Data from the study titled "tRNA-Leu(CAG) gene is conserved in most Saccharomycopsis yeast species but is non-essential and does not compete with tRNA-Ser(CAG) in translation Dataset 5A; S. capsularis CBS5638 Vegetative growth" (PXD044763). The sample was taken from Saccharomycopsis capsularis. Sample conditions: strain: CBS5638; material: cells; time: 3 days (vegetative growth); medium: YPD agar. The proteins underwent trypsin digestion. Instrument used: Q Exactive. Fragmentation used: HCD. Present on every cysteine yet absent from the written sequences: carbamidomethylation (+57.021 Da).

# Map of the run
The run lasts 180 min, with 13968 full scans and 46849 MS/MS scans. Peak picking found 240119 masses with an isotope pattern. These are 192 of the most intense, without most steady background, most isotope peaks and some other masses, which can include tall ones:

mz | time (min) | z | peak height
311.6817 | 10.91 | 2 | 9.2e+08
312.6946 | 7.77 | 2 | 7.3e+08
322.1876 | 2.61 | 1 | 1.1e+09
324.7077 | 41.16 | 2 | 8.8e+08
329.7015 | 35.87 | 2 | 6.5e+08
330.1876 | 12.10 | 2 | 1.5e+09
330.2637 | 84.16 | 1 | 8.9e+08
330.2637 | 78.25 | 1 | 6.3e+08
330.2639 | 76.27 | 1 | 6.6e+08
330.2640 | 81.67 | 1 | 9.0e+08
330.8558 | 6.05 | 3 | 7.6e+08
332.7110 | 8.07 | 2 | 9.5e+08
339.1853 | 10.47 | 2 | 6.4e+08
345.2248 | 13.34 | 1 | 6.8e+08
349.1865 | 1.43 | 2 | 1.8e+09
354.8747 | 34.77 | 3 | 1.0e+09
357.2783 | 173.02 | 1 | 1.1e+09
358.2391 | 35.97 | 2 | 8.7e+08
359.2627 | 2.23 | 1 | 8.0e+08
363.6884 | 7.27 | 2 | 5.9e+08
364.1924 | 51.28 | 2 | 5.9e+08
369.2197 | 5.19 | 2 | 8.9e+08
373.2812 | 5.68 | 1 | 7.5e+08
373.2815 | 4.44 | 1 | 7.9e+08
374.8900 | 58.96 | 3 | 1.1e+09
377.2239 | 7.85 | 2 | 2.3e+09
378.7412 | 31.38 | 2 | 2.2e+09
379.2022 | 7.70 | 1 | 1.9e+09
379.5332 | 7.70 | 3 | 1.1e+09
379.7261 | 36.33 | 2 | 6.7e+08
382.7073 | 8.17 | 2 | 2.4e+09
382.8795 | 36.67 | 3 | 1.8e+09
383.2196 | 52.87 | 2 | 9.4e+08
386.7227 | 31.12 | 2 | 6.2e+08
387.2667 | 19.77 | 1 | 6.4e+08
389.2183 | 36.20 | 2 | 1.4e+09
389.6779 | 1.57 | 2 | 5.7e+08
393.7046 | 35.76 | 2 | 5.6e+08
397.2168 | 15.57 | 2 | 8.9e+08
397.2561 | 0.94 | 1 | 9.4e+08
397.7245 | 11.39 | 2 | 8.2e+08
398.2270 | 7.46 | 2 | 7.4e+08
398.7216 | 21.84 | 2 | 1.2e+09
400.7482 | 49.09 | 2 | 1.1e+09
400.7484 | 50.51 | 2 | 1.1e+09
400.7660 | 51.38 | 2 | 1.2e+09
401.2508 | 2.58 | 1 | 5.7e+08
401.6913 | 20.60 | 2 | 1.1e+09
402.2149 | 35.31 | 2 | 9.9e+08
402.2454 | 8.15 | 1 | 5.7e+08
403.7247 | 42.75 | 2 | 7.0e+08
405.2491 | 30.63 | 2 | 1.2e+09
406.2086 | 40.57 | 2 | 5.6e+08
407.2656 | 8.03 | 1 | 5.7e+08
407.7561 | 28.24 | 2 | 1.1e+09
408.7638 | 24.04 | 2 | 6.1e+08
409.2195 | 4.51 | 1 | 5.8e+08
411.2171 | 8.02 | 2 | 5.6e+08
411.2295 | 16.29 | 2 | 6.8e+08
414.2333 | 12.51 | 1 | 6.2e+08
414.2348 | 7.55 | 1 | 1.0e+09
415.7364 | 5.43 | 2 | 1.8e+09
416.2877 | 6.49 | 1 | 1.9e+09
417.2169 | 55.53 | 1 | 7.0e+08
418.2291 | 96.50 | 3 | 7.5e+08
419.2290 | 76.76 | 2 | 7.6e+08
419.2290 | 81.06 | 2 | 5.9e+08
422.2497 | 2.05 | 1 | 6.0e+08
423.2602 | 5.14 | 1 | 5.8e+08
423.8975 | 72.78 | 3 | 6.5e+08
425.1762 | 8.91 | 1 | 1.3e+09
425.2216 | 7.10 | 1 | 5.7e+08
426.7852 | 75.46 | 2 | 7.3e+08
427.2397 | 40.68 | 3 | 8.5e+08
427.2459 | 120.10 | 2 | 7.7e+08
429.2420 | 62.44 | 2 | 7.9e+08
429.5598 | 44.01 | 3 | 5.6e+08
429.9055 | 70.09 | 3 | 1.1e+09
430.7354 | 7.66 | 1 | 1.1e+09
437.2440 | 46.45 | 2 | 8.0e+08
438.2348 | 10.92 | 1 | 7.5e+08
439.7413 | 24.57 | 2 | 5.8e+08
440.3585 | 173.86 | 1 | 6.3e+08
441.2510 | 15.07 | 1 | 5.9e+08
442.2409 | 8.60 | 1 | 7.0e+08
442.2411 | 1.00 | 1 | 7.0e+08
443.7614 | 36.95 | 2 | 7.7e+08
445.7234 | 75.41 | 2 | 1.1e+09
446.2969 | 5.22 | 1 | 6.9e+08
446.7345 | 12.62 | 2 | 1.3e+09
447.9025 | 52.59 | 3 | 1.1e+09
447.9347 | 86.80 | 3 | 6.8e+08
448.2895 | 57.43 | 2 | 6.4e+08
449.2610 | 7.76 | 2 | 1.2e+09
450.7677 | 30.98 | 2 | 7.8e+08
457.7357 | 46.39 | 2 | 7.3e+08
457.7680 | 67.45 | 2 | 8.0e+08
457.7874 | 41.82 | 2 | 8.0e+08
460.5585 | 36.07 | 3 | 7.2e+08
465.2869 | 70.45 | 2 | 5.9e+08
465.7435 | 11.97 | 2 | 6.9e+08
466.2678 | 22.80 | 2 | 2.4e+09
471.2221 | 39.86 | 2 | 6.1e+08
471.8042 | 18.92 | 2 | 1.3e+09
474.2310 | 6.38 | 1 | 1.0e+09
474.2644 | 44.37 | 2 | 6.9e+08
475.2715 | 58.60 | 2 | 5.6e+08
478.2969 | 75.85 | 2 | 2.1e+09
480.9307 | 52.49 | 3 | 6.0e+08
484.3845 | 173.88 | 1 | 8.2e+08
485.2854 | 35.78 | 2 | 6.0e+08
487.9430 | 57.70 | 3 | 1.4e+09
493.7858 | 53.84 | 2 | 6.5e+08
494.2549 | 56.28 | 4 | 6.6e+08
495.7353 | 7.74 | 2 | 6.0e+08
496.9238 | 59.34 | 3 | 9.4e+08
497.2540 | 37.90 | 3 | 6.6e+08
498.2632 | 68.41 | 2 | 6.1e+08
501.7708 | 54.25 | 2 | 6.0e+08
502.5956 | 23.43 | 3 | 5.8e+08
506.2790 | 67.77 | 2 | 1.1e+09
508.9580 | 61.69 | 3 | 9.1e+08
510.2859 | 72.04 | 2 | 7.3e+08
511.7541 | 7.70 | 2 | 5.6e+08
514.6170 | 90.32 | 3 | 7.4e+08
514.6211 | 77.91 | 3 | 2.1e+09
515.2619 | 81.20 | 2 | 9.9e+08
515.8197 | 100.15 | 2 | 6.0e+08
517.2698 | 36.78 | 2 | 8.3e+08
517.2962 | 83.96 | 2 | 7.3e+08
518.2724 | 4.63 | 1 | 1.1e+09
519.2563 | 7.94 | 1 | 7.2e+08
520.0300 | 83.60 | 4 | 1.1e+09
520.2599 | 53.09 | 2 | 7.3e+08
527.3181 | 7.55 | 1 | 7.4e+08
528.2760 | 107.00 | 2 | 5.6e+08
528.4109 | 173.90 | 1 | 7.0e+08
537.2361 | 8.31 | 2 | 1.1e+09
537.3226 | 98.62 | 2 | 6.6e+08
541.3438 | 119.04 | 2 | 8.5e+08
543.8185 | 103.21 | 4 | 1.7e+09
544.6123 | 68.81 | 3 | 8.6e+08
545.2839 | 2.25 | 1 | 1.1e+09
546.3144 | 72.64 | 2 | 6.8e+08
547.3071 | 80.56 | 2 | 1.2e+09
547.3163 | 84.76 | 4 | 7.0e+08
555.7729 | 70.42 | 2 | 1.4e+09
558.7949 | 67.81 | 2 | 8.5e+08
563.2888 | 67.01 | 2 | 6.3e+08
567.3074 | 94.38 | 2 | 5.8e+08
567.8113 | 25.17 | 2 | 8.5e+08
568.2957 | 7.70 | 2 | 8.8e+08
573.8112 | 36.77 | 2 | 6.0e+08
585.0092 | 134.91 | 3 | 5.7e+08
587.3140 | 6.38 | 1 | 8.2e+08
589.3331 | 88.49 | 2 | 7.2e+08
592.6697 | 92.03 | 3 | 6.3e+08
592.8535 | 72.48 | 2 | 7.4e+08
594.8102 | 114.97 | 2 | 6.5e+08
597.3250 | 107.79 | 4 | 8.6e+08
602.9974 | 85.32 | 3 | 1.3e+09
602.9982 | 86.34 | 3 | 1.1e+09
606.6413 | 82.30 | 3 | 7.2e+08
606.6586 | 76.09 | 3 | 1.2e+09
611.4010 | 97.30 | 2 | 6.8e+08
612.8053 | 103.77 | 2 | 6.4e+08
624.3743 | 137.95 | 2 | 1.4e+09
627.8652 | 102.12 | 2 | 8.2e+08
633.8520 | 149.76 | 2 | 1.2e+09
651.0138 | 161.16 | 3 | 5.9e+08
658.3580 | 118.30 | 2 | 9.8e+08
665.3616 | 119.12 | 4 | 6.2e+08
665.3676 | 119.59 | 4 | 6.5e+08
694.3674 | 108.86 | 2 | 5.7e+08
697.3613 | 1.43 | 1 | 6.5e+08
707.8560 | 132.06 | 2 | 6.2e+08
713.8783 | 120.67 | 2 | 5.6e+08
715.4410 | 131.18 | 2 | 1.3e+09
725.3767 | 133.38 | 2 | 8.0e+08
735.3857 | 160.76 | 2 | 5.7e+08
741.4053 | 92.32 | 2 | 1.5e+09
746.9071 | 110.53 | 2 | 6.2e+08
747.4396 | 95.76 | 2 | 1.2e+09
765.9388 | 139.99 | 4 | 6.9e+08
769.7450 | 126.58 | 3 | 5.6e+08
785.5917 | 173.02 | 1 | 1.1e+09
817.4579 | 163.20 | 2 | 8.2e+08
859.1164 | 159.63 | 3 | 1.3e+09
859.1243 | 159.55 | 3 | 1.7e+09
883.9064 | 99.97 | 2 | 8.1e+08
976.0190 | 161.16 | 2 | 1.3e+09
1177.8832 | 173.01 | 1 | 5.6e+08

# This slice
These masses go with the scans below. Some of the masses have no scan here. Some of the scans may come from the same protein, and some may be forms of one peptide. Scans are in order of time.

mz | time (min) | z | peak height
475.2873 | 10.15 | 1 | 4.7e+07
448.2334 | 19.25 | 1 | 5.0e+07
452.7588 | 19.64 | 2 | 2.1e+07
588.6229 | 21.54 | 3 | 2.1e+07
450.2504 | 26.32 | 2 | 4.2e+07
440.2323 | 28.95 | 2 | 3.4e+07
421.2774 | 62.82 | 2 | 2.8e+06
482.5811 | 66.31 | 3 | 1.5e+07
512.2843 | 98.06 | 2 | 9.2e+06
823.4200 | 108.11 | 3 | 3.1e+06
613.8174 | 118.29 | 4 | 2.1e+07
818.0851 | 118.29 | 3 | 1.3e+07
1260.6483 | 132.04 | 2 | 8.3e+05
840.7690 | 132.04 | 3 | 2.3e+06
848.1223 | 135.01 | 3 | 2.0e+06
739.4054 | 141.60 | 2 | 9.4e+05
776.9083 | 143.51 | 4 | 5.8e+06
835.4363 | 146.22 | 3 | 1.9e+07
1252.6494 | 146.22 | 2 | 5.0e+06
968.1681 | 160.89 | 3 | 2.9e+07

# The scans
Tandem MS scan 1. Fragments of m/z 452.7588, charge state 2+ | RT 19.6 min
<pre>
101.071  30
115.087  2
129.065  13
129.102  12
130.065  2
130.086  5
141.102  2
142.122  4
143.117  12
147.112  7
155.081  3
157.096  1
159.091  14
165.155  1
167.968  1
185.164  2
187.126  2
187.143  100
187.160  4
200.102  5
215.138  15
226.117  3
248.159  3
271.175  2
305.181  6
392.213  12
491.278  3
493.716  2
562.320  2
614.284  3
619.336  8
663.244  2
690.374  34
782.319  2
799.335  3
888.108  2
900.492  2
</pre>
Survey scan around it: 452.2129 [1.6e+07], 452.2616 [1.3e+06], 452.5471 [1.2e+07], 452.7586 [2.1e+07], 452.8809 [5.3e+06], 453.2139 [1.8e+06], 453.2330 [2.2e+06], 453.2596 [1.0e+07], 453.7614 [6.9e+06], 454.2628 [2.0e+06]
Marked peaks:
- y1 +K, 147.112
- y2 +T, 248.159
- y3 +G, 305.181
- y4 +S, 392.213
- y5 +V, 491.278
- y6 +A, 562.320
- y7 +G, 619.336
- y8 +A, 690.374
- b2 +TI, 215.138
- y1-H2O, 129.102
- y1-NH3, 130.086
- a2, 187.143
- internal AG-CO, 101.071
- internal AG, 129.065
- internal AGA, 200.102
Candidate: TIAGAVSGTK (confident, 99%)
From: Svf1 protein (DASC09_008670, A0AAV5QG00, Saccharomycopsis crataegensis)

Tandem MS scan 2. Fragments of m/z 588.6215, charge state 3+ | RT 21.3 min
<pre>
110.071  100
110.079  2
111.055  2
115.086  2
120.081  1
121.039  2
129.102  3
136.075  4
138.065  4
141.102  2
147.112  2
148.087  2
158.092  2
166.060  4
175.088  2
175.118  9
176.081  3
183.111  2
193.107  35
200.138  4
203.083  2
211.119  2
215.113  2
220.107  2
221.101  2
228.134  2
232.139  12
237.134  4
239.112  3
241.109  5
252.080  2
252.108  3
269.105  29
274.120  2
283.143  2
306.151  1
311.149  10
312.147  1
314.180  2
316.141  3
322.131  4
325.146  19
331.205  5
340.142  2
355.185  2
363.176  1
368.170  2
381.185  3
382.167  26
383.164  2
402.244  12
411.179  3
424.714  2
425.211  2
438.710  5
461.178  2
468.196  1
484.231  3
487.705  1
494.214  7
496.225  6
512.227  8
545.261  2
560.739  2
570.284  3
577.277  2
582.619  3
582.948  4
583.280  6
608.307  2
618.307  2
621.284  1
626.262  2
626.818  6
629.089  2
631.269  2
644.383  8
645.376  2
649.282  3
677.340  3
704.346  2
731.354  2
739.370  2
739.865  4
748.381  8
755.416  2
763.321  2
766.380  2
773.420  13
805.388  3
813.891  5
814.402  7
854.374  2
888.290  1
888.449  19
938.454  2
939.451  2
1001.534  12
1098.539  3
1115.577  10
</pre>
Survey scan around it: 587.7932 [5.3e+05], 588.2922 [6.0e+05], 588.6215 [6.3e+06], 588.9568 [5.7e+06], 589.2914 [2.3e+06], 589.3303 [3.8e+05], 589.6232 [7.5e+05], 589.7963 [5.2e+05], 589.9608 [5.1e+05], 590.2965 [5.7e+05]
Marked peaks: no ion series assigned
Candidate: no confident match

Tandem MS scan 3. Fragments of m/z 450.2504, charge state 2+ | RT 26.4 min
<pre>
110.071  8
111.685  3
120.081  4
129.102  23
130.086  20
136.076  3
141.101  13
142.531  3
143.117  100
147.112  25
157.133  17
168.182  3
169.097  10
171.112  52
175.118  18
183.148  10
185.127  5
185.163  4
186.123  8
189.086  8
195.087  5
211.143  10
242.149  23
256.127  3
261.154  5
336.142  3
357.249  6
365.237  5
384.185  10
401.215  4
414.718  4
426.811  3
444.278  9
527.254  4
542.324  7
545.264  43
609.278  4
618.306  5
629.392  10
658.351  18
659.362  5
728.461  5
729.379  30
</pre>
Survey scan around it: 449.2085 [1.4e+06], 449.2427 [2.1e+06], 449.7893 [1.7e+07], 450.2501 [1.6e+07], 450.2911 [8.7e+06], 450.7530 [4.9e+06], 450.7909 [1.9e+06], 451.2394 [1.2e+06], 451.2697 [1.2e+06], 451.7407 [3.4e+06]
Marked peaks:
- y1 +R, 175.118
- y3 +PE, 401.215
- y5 +GS, 545.264
- y6 +L, 658.351
- y7 +A, 729.379
- b2 +AV, 171.112
- b3 +A, 242.149
- y3-NH3, 384.185
- y5-H2O, 527.254
- a2, 143.117
- internal AL-CO, 157.133
- internal AL, 185.127
Candidate: AVALGSPER (confident, 98%)
From: V-type proton ATPase catalytic subunit A (DASC09_012880, A0AAV5QGJ1, Saccharomycopsis crataegensis)

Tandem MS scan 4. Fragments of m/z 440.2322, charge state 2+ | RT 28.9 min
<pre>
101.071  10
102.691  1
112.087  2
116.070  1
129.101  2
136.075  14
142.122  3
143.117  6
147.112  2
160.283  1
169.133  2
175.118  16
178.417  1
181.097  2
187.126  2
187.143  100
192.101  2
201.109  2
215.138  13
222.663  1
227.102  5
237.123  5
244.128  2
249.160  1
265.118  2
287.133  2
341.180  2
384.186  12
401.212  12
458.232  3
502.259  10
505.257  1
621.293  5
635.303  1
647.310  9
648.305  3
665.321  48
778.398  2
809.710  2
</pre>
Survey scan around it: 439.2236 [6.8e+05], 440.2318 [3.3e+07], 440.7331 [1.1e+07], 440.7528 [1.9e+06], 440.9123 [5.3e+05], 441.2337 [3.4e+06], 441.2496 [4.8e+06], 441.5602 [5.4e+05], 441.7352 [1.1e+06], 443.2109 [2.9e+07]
Marked peaks:
- y1 +R, 175.118
- y3 +PE, 401.212
- y4 +T, 502.259
- y5 +Y, 665.321
- y6 +L, 778.398
- b2 +TL, 215.138
- y2-NH3, 287.133
- y3-NH3, 384.186
- y5-H2O, 647.310
- a2, 187.143
- internal PE, 227.102
- internal YT-CO, 237.123
- internal YT, 265.118
- imm R-NH3, 112.087
- imm Y, 136.075
Candidate: TLYTPER (probable, 90%)
From: Aminopeptidase (DASC09_049120, A0AAV5QRS4, Saccharomycopsis crataegensis)

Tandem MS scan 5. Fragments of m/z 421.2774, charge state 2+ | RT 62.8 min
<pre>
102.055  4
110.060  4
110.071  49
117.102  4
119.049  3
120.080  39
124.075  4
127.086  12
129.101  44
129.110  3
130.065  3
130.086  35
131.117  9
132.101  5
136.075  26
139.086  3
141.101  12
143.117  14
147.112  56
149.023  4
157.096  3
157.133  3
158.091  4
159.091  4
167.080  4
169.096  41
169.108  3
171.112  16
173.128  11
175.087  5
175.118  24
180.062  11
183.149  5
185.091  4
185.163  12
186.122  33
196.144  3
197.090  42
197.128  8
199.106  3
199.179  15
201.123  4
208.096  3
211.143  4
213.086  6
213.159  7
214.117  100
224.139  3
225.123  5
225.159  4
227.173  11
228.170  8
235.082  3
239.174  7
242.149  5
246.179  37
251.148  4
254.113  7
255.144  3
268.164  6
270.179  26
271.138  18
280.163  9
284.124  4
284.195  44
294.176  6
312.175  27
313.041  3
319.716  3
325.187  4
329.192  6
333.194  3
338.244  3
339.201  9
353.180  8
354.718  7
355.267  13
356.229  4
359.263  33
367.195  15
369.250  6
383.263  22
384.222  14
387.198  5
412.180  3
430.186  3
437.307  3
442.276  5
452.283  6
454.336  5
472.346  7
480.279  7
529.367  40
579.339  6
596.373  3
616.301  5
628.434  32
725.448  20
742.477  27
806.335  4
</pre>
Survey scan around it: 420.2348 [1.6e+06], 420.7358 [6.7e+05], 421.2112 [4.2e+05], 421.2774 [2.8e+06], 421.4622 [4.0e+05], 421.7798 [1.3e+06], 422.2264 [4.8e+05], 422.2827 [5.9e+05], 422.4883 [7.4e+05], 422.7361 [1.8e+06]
Marked peaks:
- y1 +K, 147.112
- y2 +V, 246.179
- y3 +L, 359.263
- y4 +I, 472.346
- y5 +G, 529.367
- y6 +V, 628.434
- y7 +N, 742.477
- b2 +VN, 214.117
- b6, 596.373
- y1-H2O, 129.101
- y1-NH3, 130.086
- y2-H2O, 228.170
- y4-H2O, 454.336
- y7-NH3, 725.448
- b2-NH3, 197.090
- b4-NH3, 353.180
- a2, 186.122
- internal VGI, 270.179
- internal NVG, 271.138
- internal GIL, 284.195
- internal VGIL, 383.263
- internal NVGI, 384.222
Candidate: VNVGILVK (confident, 99%)
From: Svf1 protein (DASC09_008670, A0AAV5QG00, Saccharomycopsis crataegensis)

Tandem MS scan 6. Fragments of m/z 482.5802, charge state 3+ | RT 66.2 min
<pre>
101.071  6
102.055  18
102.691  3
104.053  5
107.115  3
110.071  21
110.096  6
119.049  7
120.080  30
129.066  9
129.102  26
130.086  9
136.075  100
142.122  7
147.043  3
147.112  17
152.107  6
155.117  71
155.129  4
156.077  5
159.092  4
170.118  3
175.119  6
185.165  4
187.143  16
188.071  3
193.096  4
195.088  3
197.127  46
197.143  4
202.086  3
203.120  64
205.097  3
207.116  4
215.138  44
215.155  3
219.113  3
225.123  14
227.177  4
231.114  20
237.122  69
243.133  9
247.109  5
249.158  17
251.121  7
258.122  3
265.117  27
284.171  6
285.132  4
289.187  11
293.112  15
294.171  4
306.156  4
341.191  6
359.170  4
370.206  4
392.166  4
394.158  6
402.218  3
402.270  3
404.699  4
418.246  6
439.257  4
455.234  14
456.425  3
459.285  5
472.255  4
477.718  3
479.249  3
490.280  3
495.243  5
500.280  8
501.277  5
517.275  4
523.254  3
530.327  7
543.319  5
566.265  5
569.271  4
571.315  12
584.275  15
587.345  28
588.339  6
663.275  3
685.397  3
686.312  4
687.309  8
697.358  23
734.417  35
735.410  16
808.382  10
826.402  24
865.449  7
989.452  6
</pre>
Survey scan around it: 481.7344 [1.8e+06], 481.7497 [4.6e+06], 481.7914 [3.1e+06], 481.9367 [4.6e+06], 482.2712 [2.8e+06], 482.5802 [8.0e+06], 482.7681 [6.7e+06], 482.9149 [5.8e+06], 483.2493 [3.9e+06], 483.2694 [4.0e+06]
Marked peaks:
- y1 +K, 147.112
- y2 +H, 284.171
- y3 +G, 341.191
- y4 +N, 455.234
- y5 +E, 584.275
- y6 +I, 697.358
- y7 +E, 826.402
- y1-H2O, 129.102
- y1-NH3, 130.086
- y5-H2O, 566.265
- y7-H2O++, 404.699
- imm E, 102.055
- imm H, 110.071
- imm Y, 136.075
Candidate: DLLNYEIENGHK with an M+1 precursor (probable, 85%)
From: Scp160 protein (DASC09_048650, A0AAV5QRJ1, Saccharomycopsis crataegensis)

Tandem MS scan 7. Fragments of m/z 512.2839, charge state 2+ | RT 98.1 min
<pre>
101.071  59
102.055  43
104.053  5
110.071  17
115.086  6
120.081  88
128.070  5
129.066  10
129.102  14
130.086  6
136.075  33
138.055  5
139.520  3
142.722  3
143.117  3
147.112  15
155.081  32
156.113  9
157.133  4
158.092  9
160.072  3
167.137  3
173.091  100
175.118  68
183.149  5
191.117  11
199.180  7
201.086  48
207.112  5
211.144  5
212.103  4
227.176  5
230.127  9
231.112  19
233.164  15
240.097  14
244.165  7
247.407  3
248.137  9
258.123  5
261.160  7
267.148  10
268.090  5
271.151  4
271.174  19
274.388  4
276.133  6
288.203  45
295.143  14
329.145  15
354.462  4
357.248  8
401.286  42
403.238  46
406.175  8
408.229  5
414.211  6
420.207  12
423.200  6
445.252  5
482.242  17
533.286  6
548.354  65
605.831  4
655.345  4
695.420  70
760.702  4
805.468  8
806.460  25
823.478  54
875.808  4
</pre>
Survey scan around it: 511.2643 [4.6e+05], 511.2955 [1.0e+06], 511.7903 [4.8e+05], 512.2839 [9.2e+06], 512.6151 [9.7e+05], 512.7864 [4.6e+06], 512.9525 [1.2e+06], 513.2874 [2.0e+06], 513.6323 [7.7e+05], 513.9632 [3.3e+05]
Marked peaks:
- y1 +R, 175.118
- y2 +L, 288.203
- y3 +I, 401.286
- y4 +F, 548.354
- y5 +F, 695.420
- y6 +Q, 823.478
- b2 +AE, 201.086
- b3 +Q, 329.145
- y1-NH3, 158.092
- y2-NH3, 271.174
- y6-NH3, 806.460
- a2, 173.091
- internal IL-CO, 199.180
- internal IL, 227.176
- internal FI-CO, 233.164
- internal QF-CO, 248.137
- internal FI, 261.160
- internal FF-CO, 267.148
- internal QF, 276.133
- internal FF, 295.143
- internal FFI, 408.229
- internal QFF, 423.200
- imm Q, 101.071
- imm E, 102.055
- imm F, 120.081
Candidate: AEQFFILR (confident, 99%)
From: Actin-related protein 2/3 complex subunit 4 (DASC09_060440, A0AAV5QX68, Saccharomycopsis crataegensis)

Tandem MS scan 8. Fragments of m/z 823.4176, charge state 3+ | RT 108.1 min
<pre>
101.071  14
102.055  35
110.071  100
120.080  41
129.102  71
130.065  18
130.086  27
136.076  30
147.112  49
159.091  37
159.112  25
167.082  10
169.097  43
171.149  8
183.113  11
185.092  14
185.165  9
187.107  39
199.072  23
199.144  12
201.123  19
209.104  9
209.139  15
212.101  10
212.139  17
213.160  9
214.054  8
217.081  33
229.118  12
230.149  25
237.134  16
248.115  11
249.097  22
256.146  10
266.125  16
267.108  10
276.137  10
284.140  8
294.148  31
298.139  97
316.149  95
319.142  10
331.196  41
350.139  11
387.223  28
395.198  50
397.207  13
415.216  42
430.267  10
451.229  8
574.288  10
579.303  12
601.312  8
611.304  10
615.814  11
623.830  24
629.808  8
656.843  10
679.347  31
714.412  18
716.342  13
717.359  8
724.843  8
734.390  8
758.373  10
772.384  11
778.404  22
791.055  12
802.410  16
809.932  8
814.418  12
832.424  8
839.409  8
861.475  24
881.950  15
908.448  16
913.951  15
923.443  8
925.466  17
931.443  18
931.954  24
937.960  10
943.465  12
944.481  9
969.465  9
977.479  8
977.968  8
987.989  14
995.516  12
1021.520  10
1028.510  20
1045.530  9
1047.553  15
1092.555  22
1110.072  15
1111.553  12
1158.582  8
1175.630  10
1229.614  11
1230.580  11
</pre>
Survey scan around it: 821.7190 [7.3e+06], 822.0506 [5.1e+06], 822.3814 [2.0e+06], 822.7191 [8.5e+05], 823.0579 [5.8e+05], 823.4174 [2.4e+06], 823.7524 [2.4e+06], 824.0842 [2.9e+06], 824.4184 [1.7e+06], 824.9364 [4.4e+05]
Marked peaks:
- y1 +K, 147.112
- y2 +M(+15.99), 294.148
- y3 +T, 395.198
- y7, 778.404
- y8 +F, 925.466
- y9 +W, 1111.553
- y15++, 913.951
- y16++ +Q, 977.968
- b2 +VS, 187.107
- b3 +E, 316.149
- b4 +V, 415.216
- b8, 908.448
- b9 +L, 1021.520
- b10 +A, 1092.555
- b11 +H, 1229.614
- b12++ +Q, 679.347
- b13++ +W, 772.384
- b16++ +FGN, 931.443
- b17++ +L, 987.989
- y1-H2O, 129.102
- y1-NH3, 130.086
- y2-CH4SO, 230.149
- y2-H2O, 276.137
- y3-CH4SO, 331.196
- y4-CH4SO, 430.267
- y7-CH4SO, 714.412
- y8-CH4SO, 861.475
- y9-CH4SO, 1047.553
- y10-H2O++, 611.304
- y15-CH4SO++, 881.950
- y16-NH3++, 969.465
- b2-H2O, 169.097
- b3-H2O, 298.139
- b4-H2O, 397.207
- b18-H2O++, 1028.510
- a2, 159.112
- a4, 387.223
- internal VV-CO, 171.149
- internal VT-H2O, 183.113
- internal LV-CO, 185.165
- internal SE-H2O, 199.072
- internal VV, 199.144
- internal VT, 201.123
- internal AH, 209.104
- internal LV, 213.160
- internal SE, 217.081
- internal EV, 229.118
- internal HE-H2O, 249.097
- internal QH, 266.125
- internal HE, 267.108
- internal HELA, 451.229
- imm Q, 101.071
- imm E, 102.055
- imm H, 110.071
- imm F, 120.080
- imm W, 159.091
Candidate: VSEVVQHELAHQWFGNLVTM(+15.99)K (confident, 99%)
From: Aminopeptidase (DASC09_049120, A0AAV5QRS4, Saccharomycopsis crataegensis)

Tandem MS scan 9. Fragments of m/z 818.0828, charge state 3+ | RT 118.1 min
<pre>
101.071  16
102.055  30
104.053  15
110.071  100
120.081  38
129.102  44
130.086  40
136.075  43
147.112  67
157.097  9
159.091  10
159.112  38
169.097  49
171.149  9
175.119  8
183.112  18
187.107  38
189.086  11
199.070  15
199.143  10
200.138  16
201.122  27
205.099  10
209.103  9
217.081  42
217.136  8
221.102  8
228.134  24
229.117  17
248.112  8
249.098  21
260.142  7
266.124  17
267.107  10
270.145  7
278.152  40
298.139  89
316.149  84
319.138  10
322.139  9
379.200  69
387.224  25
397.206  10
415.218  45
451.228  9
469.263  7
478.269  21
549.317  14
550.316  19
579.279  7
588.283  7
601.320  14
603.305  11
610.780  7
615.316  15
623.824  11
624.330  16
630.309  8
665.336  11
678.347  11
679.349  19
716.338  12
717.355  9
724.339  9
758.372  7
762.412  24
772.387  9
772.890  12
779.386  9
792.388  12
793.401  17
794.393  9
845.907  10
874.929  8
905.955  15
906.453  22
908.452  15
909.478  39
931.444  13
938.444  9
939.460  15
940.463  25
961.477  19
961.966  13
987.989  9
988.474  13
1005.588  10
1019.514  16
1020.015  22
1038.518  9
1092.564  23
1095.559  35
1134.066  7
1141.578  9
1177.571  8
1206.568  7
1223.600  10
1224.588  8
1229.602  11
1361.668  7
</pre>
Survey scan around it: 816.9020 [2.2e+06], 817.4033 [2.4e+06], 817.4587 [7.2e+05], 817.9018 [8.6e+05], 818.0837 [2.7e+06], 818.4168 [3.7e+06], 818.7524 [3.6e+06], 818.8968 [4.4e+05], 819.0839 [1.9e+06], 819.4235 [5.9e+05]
Compared with scan 8, this peptide measures about 16.00 Da lighter. Shared peaks include that scan's b4, b8, b10, b12++, b13++, b16++, b17++ and y1. Moved by the same mass, divided by the ion's charge: scan 8's y3 to 379.200, y7 to 762.412, y8 to 909.478, y9 to 1095.559, y15++ to 905.955.
Marked peaks:
- y1 +K, 147.112
- y2 +M, 278.152
- y3 +T, 379.200
- y4 +V, 478.269
- y7 +GNL, 762.412
- y8 +F, 909.478
- y9 +W, 1095.559
- y15++, 905.955
- y17++ +VQ, 1019.514
- b2 +VS, 187.107
- b3 +E, 316.149
- b4 +V, 415.218
- b8, 908.452
- b10 +LA, 1092.564
- b11++ +H, 615.316
- b12++ +Q, 679.349
- b13++ +W, 772.387
- b14++ +F, 845.907
- b16++ +GN, 931.444
- b17++ +L, 987.989
- y1-H2O, 129.102
- y1-NH3, 130.086
- y2-H2O, 260.142
- y10-H2O++, 603.305
- y16-NH3++, 961.477
- b2-H2O, 169.097
- b3-H2O, 298.139
- b4-H2O, 397.206
- b6-H2O, 624.330
- a2, 159.112
- a4, 387.224
- internal VV-CO, 171.149
- internal VT-H2O, 183.112
- internal SE-CO, 189.086
- internal SE-H2O, 199.070
- internal VV, 199.143
- internal VQ-CO, 200.138
- internal VT, 201.122
- internal AH, 209.103
- internal SE, 217.081
- internal VQ, 228.134
- internal EV, 229.117
- internal HE-H2O, 249.098
- internal QH, 266.124
- internal HE, 267.107
- internal FGN, 319.138
- internal HELA, 451.228
- imm Q, 101.071
- imm E, 102.055
- imm M, 104.053
- imm H, 110.071
- imm F, 120.081
- imm W, 159.091
- b13++ M+1, 772.890
- y15++ M+1, 906.453
- y17++ M+1, 1020.015
Candidate: VSEVVQHELAHQWFGNLVTMK (confident, 99%)
From: Aminopeptidase (DASC09_049120, A0AAV5QRS4, Saccharomycopsis crataegensis)

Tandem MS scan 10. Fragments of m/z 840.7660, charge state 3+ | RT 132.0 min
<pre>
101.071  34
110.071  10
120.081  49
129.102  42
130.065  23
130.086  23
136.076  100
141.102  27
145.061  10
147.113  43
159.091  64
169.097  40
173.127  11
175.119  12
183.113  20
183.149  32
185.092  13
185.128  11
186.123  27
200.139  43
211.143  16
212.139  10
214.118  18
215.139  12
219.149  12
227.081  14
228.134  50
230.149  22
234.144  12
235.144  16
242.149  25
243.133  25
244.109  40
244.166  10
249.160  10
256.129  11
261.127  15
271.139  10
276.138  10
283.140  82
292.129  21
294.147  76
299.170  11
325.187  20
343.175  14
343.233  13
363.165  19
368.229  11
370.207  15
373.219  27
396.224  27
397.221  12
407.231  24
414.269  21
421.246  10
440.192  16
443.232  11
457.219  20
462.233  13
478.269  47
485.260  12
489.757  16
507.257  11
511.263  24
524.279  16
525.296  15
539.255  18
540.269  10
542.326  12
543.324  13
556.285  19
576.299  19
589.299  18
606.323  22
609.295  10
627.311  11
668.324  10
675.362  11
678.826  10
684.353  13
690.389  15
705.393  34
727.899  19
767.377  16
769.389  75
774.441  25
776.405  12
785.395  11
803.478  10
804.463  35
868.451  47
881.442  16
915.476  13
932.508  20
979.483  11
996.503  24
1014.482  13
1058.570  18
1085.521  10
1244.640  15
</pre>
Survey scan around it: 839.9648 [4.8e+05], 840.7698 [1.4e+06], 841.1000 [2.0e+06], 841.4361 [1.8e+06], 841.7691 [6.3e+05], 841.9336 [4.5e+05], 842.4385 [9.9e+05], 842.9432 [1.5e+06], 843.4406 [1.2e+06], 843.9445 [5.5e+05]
Marked peaks:
- y1 +K, 147.113
- y2 +M(+15.99), 294.147
- y3 +I, 407.231
- y4 +A, 478.269
- y5 +Q, 606.323
- y6 +Y, 769.389
- y7 +V, 868.451
- y8 +Q, 996.503
- b2 +WG, 244.109
- b3 +V, 343.175
- b4 +N, 457.219
- b5 +V, 556.285
- b6 +Q, 684.353
- b7 +T, 785.395
- y1-H2O, 129.102
- y1-NH3, 130.086
- y2-CH4SO, 230.149
- y2-H2O, 276.138
- y3-CH4SO, 343.233
- y4-CH4SO, 414.269
- y5-CH4SO, 542.326
- y5-NH3, 589.299
- y6-CH4SO, 705.393
- y7-CH4SO, 804.463
- y8-NH3, 979.483
- b4-NH3, 440.192
- b5-NH3, 539.255
- b7-H2O, 767.377
- b8-NH3, 881.442
- internal SPA, 256.129
- internal GVN, 271.139
- internal PAN, 283.140
- internal ANL, 299.170
- internal YQA, 363.165
- internal GVNV, 370.207
- internal PANL, 396.224
- internal VYQA, 462.233
- internal PANLQ, 524.279
- imm Q, 101.071
- imm Y, 136.076
- imm W, 159.091
Candidate: WGVNVQTLSGSPANLQVYQAIM(+15.99)K (confident, 99%)
From: Serine hydroxymethyltransferase (DASC09_043300, A0AAV5QR33, Saccharomycopsis crataegensis)

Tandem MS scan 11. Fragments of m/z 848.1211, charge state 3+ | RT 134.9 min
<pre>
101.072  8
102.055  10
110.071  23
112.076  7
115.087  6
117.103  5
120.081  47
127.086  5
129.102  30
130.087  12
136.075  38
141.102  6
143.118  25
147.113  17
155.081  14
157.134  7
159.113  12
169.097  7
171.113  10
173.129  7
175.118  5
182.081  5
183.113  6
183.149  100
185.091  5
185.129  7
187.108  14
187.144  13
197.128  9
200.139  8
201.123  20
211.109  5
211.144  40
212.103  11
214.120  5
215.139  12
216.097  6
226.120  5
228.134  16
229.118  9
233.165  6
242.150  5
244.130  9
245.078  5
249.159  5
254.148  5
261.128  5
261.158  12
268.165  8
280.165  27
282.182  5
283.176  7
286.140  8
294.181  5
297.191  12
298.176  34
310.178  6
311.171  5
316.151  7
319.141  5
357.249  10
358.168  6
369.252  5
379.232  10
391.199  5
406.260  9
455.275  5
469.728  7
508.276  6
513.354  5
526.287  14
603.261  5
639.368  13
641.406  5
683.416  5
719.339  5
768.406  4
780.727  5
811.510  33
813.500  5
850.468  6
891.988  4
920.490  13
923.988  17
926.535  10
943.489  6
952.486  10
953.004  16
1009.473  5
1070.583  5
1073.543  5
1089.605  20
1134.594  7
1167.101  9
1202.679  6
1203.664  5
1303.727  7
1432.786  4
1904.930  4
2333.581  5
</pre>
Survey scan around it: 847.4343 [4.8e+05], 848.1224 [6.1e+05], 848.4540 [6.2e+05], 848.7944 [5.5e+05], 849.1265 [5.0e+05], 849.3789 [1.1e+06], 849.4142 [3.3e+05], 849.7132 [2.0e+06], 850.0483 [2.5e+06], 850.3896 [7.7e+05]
Marked peaks:
- y1 +K, 147.113
- y3 +PL, 357.249
- y4 +R, 513.354
- y5 +Q, 641.406
- y7 +GI, 811.510
- y7++, 406.260
- y8 +D, 926.535
- y9 +Y, 1089.605
- y10 +I, 1202.679
- y11 +T, 1303.727
- y12 +E, 1432.786
- y16++, 923.988
- y17++ +G, 952.486
- y19++ +EL, 1073.543
- b2 +PL, 211.144
- b3 +S, 298.176
- b5 +VE, 526.287
- b6 +L, 639.368
- b9 +GPG, 850.468
- y1-H2O, 129.102
- y1-NH3, 130.087
- y16-CH4SO++, 891.988
- y17-H2O++, 943.489
- b3-H2O, 280.165
- b4-H2O, 379.232
- b5-H2O, 508.276
- a2, 183.149
- internal GP-CO, 127.086
- internal LG-CO, 143.118
- internal GP, 155.081
- internal SV-CO, 159.113
- internal SV-H2O, 169.097
- internal LG, 171.113
- internal LS-CO, 173.129
- internal LS-H2O, 183.113
- internal SV, 187.108
- internal TI-CO, 187.144
- internal TI-H2O, 197.128
- internal LS, 201.123
- internal VE-H2O, 211.109
- internal GPG, 212.103
- internal TI, 215.139
- internal VE, 229.118
- internal IQ, 242.150
- internal LM(+15.99), 261.128
- internal LGP, 268.165
- internal DGI, 286.140
- internal SVE, 316.151
- imm Q, 101.072
- imm E, 102.055
- imm Y, 136.075
Candidate: PLSVELGPGLM(+15.99)ETIYDGIQRPLK (confident, 98%)
From: V-type proton ATPase catalytic subunit A (DASC09_012880, A0AAV5QGJ1, Saccharomycopsis crataegensis)

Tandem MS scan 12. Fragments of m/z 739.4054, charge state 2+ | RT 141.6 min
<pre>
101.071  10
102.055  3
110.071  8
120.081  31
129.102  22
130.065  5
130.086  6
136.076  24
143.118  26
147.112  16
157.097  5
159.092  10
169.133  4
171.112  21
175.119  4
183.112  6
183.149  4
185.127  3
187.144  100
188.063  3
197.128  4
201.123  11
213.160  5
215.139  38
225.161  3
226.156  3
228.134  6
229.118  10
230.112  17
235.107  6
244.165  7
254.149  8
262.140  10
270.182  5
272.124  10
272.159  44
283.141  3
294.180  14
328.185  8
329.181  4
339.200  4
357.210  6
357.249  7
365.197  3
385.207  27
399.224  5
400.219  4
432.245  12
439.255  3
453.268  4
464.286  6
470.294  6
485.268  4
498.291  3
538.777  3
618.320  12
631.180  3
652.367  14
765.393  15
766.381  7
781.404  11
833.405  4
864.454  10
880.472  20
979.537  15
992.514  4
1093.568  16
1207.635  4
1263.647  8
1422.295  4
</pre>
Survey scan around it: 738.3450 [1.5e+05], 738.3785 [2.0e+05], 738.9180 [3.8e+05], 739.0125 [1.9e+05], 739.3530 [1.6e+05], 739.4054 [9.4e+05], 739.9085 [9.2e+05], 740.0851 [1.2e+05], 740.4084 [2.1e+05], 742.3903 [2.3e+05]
Marked peaks:
- y1 +K, 147.112
- y2 +D, 262.140
- y4 +GL, 432.245
- y5 +W, 618.320
- y6 +F, 765.393
- y7 +V, 864.454
- y8 +Q, 992.514
- y9 +T, 1093.568
- b2 +TL, 215.139
- b3 +G, 272.159
- y1-H2O, 129.102
- y1-NH3, 130.086
- y3-H2O, 357.210
- y9-NH3++, 538.777
- b2-H2O, 197.128
- b3-H2O, 254.149
- a2, 187.144
- a3, 244.165
- internal LG-CO, 143.118
- internal LG, 171.112
- internal LD-CO, 201.123
- internal QV, 228.134
- internal LD, 229.118
- internal TQ, 230.112
- internal TQV, 329.181
- internal GITQ, 400.219
- imm Q, 101.071
- imm F, 120.081
- imm W, 159.092
Candidate: TLGITQVFWGLDK (confident, 99%)
From: V-type proton ATPase catalytic subunit A (DASC09_012880, A0AAV5QGJ1, Saccharomycopsis crataegensis)

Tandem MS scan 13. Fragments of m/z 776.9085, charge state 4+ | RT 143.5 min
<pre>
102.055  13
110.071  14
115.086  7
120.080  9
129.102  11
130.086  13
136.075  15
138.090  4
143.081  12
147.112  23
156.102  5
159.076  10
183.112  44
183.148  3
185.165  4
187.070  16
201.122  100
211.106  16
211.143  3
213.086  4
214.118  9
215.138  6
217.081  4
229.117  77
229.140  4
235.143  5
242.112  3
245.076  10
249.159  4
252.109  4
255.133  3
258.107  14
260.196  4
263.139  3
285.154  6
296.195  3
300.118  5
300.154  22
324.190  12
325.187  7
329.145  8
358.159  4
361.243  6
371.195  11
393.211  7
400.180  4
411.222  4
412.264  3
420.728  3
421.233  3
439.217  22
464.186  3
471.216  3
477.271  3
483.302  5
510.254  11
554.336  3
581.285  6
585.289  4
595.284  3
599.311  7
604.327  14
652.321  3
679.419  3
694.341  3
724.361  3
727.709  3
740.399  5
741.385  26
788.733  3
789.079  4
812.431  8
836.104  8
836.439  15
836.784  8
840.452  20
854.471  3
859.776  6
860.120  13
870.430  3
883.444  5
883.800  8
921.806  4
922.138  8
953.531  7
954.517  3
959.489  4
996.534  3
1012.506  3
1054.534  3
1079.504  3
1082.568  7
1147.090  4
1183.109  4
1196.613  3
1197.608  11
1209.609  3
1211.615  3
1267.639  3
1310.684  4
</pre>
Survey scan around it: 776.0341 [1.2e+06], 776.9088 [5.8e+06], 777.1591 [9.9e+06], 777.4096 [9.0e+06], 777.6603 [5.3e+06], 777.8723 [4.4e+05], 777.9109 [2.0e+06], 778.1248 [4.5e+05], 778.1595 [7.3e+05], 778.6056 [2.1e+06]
Marked peaks: no ion series assigned
Candidate: unassigned

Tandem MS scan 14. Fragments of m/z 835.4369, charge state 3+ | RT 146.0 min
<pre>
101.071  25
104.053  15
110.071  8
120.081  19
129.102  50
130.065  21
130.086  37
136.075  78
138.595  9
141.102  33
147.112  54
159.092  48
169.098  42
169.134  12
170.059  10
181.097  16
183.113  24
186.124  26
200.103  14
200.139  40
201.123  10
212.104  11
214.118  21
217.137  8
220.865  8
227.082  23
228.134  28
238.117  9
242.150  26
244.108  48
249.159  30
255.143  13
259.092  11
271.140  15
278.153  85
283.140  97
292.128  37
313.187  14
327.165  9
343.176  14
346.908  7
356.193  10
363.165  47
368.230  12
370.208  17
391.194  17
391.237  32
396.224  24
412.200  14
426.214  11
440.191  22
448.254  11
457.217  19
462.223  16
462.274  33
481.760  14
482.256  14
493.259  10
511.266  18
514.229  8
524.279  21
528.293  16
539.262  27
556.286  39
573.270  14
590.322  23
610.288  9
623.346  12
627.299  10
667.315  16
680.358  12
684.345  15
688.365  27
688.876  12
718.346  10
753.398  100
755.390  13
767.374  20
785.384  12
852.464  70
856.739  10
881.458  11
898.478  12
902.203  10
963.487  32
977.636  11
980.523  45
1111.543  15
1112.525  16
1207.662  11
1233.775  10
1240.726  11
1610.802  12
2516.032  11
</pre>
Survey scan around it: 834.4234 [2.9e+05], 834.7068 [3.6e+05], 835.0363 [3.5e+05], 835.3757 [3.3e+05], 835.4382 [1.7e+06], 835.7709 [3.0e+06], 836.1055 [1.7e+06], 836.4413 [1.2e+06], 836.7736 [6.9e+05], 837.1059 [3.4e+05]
Against scan 10, the neutral mass is about 15.99 Da lighter. The peaks in common include scan 10's b2, b3, b4, b5, b6 and y1. Shifted by that mass: that scan's y2 to 278.153, y3 to 391.237, y4 to 462.274, y6 to 753.398, y7 to 852.464.
Marked peaks:
- y1 +K, 147.112
- y2 +M, 278.153
- y3 +I, 391.237
- y4 +A, 462.274
- y6 +YQ, 753.398
- y7 +V, 852.464
- y8 +Q, 980.523
- b2 +WG, 244.108
- b3 +V, 343.176
- b4 +N, 457.217
- b5 +V, 556.286
- b6 +Q, 684.345
- b8 +TL, 898.478
- y1-H2O, 129.102
- y1-NH3, 130.086
- y8-NH3, 963.487
- y8-NH3++, 482.256
- b4-NH3, 440.191
- b5-NH3, 539.262
- b6-NH3, 667.315
- b8-NH3, 881.458
- b11-H2O, 1111.543
- a5, 528.293
- internal PA-CO, 141.102
- internal PA, 169.098
- internal LS-H2O, 183.113
- internal VN-CO, 186.124
- internal QA, 200.103
- internal VQ-CO, 200.139
- internal LS, 201.123
- internal VN, 214.118
- internal VQ, 228.134
- internal LQ, 242.150
- internal GVN, 271.140
- internal PAN, 283.140
- internal YQ, 292.128
- internal VNV, 313.187
- internal NLQ, 356.193
- internal YQA, 363.165
- internal GVNV, 370.208
- internal QVY, 391.194
- internal PANL, 396.224
- internal PANLQ, 524.279
- internal PANLQV, 623.346
- imm Q, 101.071
- imm M, 104.053
- imm Y, 136.075
- imm W, 159.092
Candidate: WGVNVQTLSGSPANLQVYQAIMK (confident, 99%)
From: Serine hydroxymethyltransferase (DASC09_043300, A0AAV5QR33, Saccharomycopsis crataegensis)

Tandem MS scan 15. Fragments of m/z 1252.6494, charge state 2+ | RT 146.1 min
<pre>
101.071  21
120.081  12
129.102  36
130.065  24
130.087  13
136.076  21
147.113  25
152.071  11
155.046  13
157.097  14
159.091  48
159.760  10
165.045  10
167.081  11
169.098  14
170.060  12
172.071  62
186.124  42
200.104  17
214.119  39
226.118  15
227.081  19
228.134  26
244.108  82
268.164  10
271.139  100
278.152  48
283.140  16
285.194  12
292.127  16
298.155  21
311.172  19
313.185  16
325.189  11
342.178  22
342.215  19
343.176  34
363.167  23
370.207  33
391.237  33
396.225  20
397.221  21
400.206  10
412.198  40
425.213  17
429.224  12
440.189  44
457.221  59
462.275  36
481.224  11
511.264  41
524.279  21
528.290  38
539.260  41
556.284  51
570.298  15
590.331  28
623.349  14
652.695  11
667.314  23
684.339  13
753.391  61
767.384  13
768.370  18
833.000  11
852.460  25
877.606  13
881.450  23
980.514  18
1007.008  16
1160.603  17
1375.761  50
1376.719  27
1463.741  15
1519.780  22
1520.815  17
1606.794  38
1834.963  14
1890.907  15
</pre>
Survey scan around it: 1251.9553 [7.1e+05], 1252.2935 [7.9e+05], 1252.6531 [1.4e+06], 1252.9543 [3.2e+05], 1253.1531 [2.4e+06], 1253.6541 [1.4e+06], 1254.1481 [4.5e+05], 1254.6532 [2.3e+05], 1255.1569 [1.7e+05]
The same neutral mass as scan 14, at another charge and at about the same time. Shared peaks include scan 14's b6, y1, y2, y3, y4, y6, y7 and y8.
Marked peaks:
- y1 +K, 147.113
- y2 +M, 278.152
- y3 +I, 391.237
- y4 +A, 462.275
- y5 +Q, 590.331
- y6 +Y, 753.391
- y7 +V, 852.460
- y8 +Q, 980.514
- y12, 1375.761
- y14 +GS, 1519.780
- y15 +S, 1606.794
- b2 +WG, 244.108
- b3 +V, 343.176
- b4 +N, 457.221
- b5 +V, 556.284
- b6 +Q, 684.339
- y1-H2O, 129.102
- y1-NH3, 130.087
- b4-NH3, 440.189
- b5-NH3, 539.260
- b6-NH3, 667.314
- b7-H2O, 767.384
- b7-NH3, 768.370
- b8-NH3, 881.450
- a4, 429.224
- a5, 528.290
- internal GV, 157.097
- internal PA, 169.098
- internal VN-CO, 186.124
- internal QA, 200.104
- internal VN, 214.119
- internal VQ, 228.134
- internal GVN, 271.139
- internal PAN, 283.140
- internal YQ, 292.127
- internal VNV, 313.185
- internal NVQ, 342.178
- internal YQA, 363.167
- internal GVNV, 370.207
- internal PANL, 396.225
- internal PANLQ, 524.279
- internal PANLQV, 623.349
- imm Q, 101.071
- imm Y, 136.076
- imm W, 159.091
Candidate: WGVNVQTLSGSPANLQVYQAIMK (confident, 99%)
From: Serine hydroxymethyltransferase (DASC09_043300, A0AAV5QR33, Saccharomycopsis crataegensis)

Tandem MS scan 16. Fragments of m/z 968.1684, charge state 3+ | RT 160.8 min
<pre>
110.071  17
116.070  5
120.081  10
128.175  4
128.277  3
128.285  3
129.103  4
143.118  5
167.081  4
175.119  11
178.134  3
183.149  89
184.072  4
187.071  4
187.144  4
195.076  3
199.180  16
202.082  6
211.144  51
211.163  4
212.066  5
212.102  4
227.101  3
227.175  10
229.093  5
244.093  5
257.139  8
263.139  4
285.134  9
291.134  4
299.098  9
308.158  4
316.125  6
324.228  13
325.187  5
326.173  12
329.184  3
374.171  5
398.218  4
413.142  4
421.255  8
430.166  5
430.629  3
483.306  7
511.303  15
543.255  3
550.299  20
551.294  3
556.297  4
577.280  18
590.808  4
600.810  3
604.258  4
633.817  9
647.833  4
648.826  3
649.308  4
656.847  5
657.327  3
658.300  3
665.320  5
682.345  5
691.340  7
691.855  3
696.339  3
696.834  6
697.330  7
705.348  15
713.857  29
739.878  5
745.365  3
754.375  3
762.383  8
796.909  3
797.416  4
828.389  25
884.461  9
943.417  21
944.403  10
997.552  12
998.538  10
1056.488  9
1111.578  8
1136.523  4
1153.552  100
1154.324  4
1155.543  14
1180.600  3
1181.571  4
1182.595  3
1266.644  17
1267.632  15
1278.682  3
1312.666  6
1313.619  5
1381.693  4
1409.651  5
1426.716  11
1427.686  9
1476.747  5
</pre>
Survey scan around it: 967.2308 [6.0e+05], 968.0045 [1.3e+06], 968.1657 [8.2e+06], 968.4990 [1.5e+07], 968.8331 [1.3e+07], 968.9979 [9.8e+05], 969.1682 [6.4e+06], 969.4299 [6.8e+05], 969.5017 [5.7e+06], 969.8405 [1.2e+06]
Marked peaks: no ion series assigned
Candidate: unknown

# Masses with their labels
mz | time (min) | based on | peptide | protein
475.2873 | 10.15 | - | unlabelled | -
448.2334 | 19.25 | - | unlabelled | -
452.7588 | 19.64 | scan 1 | TIAGAVSGTK | Svf1 protein (A0AAV5QG00)
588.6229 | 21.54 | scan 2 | unlabelled | -
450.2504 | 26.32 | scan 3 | AVALGSPER | V-type proton ATPase catalytic subunit A (A0AAV5QGJ1)
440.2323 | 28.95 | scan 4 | TLYTPER | Aminopeptidase (A0AAV5QRS4)
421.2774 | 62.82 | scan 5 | VNVGILVK | Svf1 protein (A0AAV5QG00)
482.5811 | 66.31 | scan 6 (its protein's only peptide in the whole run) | DLLNYEIENGHK with an M+1 precursor | Scp160 protein (A0AAV5QRJ1) (rests on one peptide)
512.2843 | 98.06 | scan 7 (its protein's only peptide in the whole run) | AEQFFILR | Actin-related protein 2/3 complex subunit 4 (A0AAV5QX68) (rests on one peptide)
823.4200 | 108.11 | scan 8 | VSEVVQHELAHQWFGNLVTM(+15.99)K | Aminopeptidase (A0AAV5QRS4)
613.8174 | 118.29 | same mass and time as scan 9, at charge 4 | VSEVVQHELAHQWFGNLVTMK | Aminopeptidase (A0AAV5QRS4)
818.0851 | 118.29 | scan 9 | VSEVVQHELAHQWFGNLVTMK | Aminopeptidase (A0AAV5QRS4)
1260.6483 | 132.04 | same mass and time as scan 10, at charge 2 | WGVNVQTLSGSPANLQVYQAIM(+15.99)K | Serine hydroxymethyltransferase (A0AAV5QR33)
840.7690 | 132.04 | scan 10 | WGVNVQTLSGSPANLQVYQAIM(+15.99)K | Serine hydroxymethyltransferase (A0AAV5QR33)
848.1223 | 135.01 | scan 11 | PLSVELGPGLM(+15.99)ETIYDGIQRPLK | V-type proton ATPase catalytic subunit A (A0AAV5QGJ1)
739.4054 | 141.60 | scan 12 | TLGITQVFWGLDK | V-type proton ATPase catalytic subunit A (A0AAV5QGJ1)
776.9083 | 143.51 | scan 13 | unlabelled | -
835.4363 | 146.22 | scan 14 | WGVNVQTLSGSPANLQVYQAIMK | Serine hydroxymethyltransferase (A0AAV5QR33)
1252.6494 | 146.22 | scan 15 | WGVNVQTLSGSPANLQVYQAIMK | Serine hydroxymethyltransferase (A0AAV5QR33)
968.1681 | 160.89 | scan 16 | unlabelled | -

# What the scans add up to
- Scans 1 and 5: 2 peptides of Svf1 protein (DASC09_008670, A0AAV5QG00, Saccharomycopsis crataegensis). These scans cover residues 255-262 and 344-353 of its 392 residues.
- Scans 3, 11 and 12: 3 peptides of V-type proton ATPase catalytic subunit A (DASC09_012880, A0AAV5QGJ1, Saccharomycopsis crataegensis). These scans cover residues 92-114, 399-407 and 432-444 of its 617 residues.
- Scans 4, 8 and 9: 2 peptides of Aminopeptidase (DASC09_049120, A0AAV5QRS4, Saccharomycopsis crataegensis). These scans cover residues 414-434 and 651-657 of its 982 residues.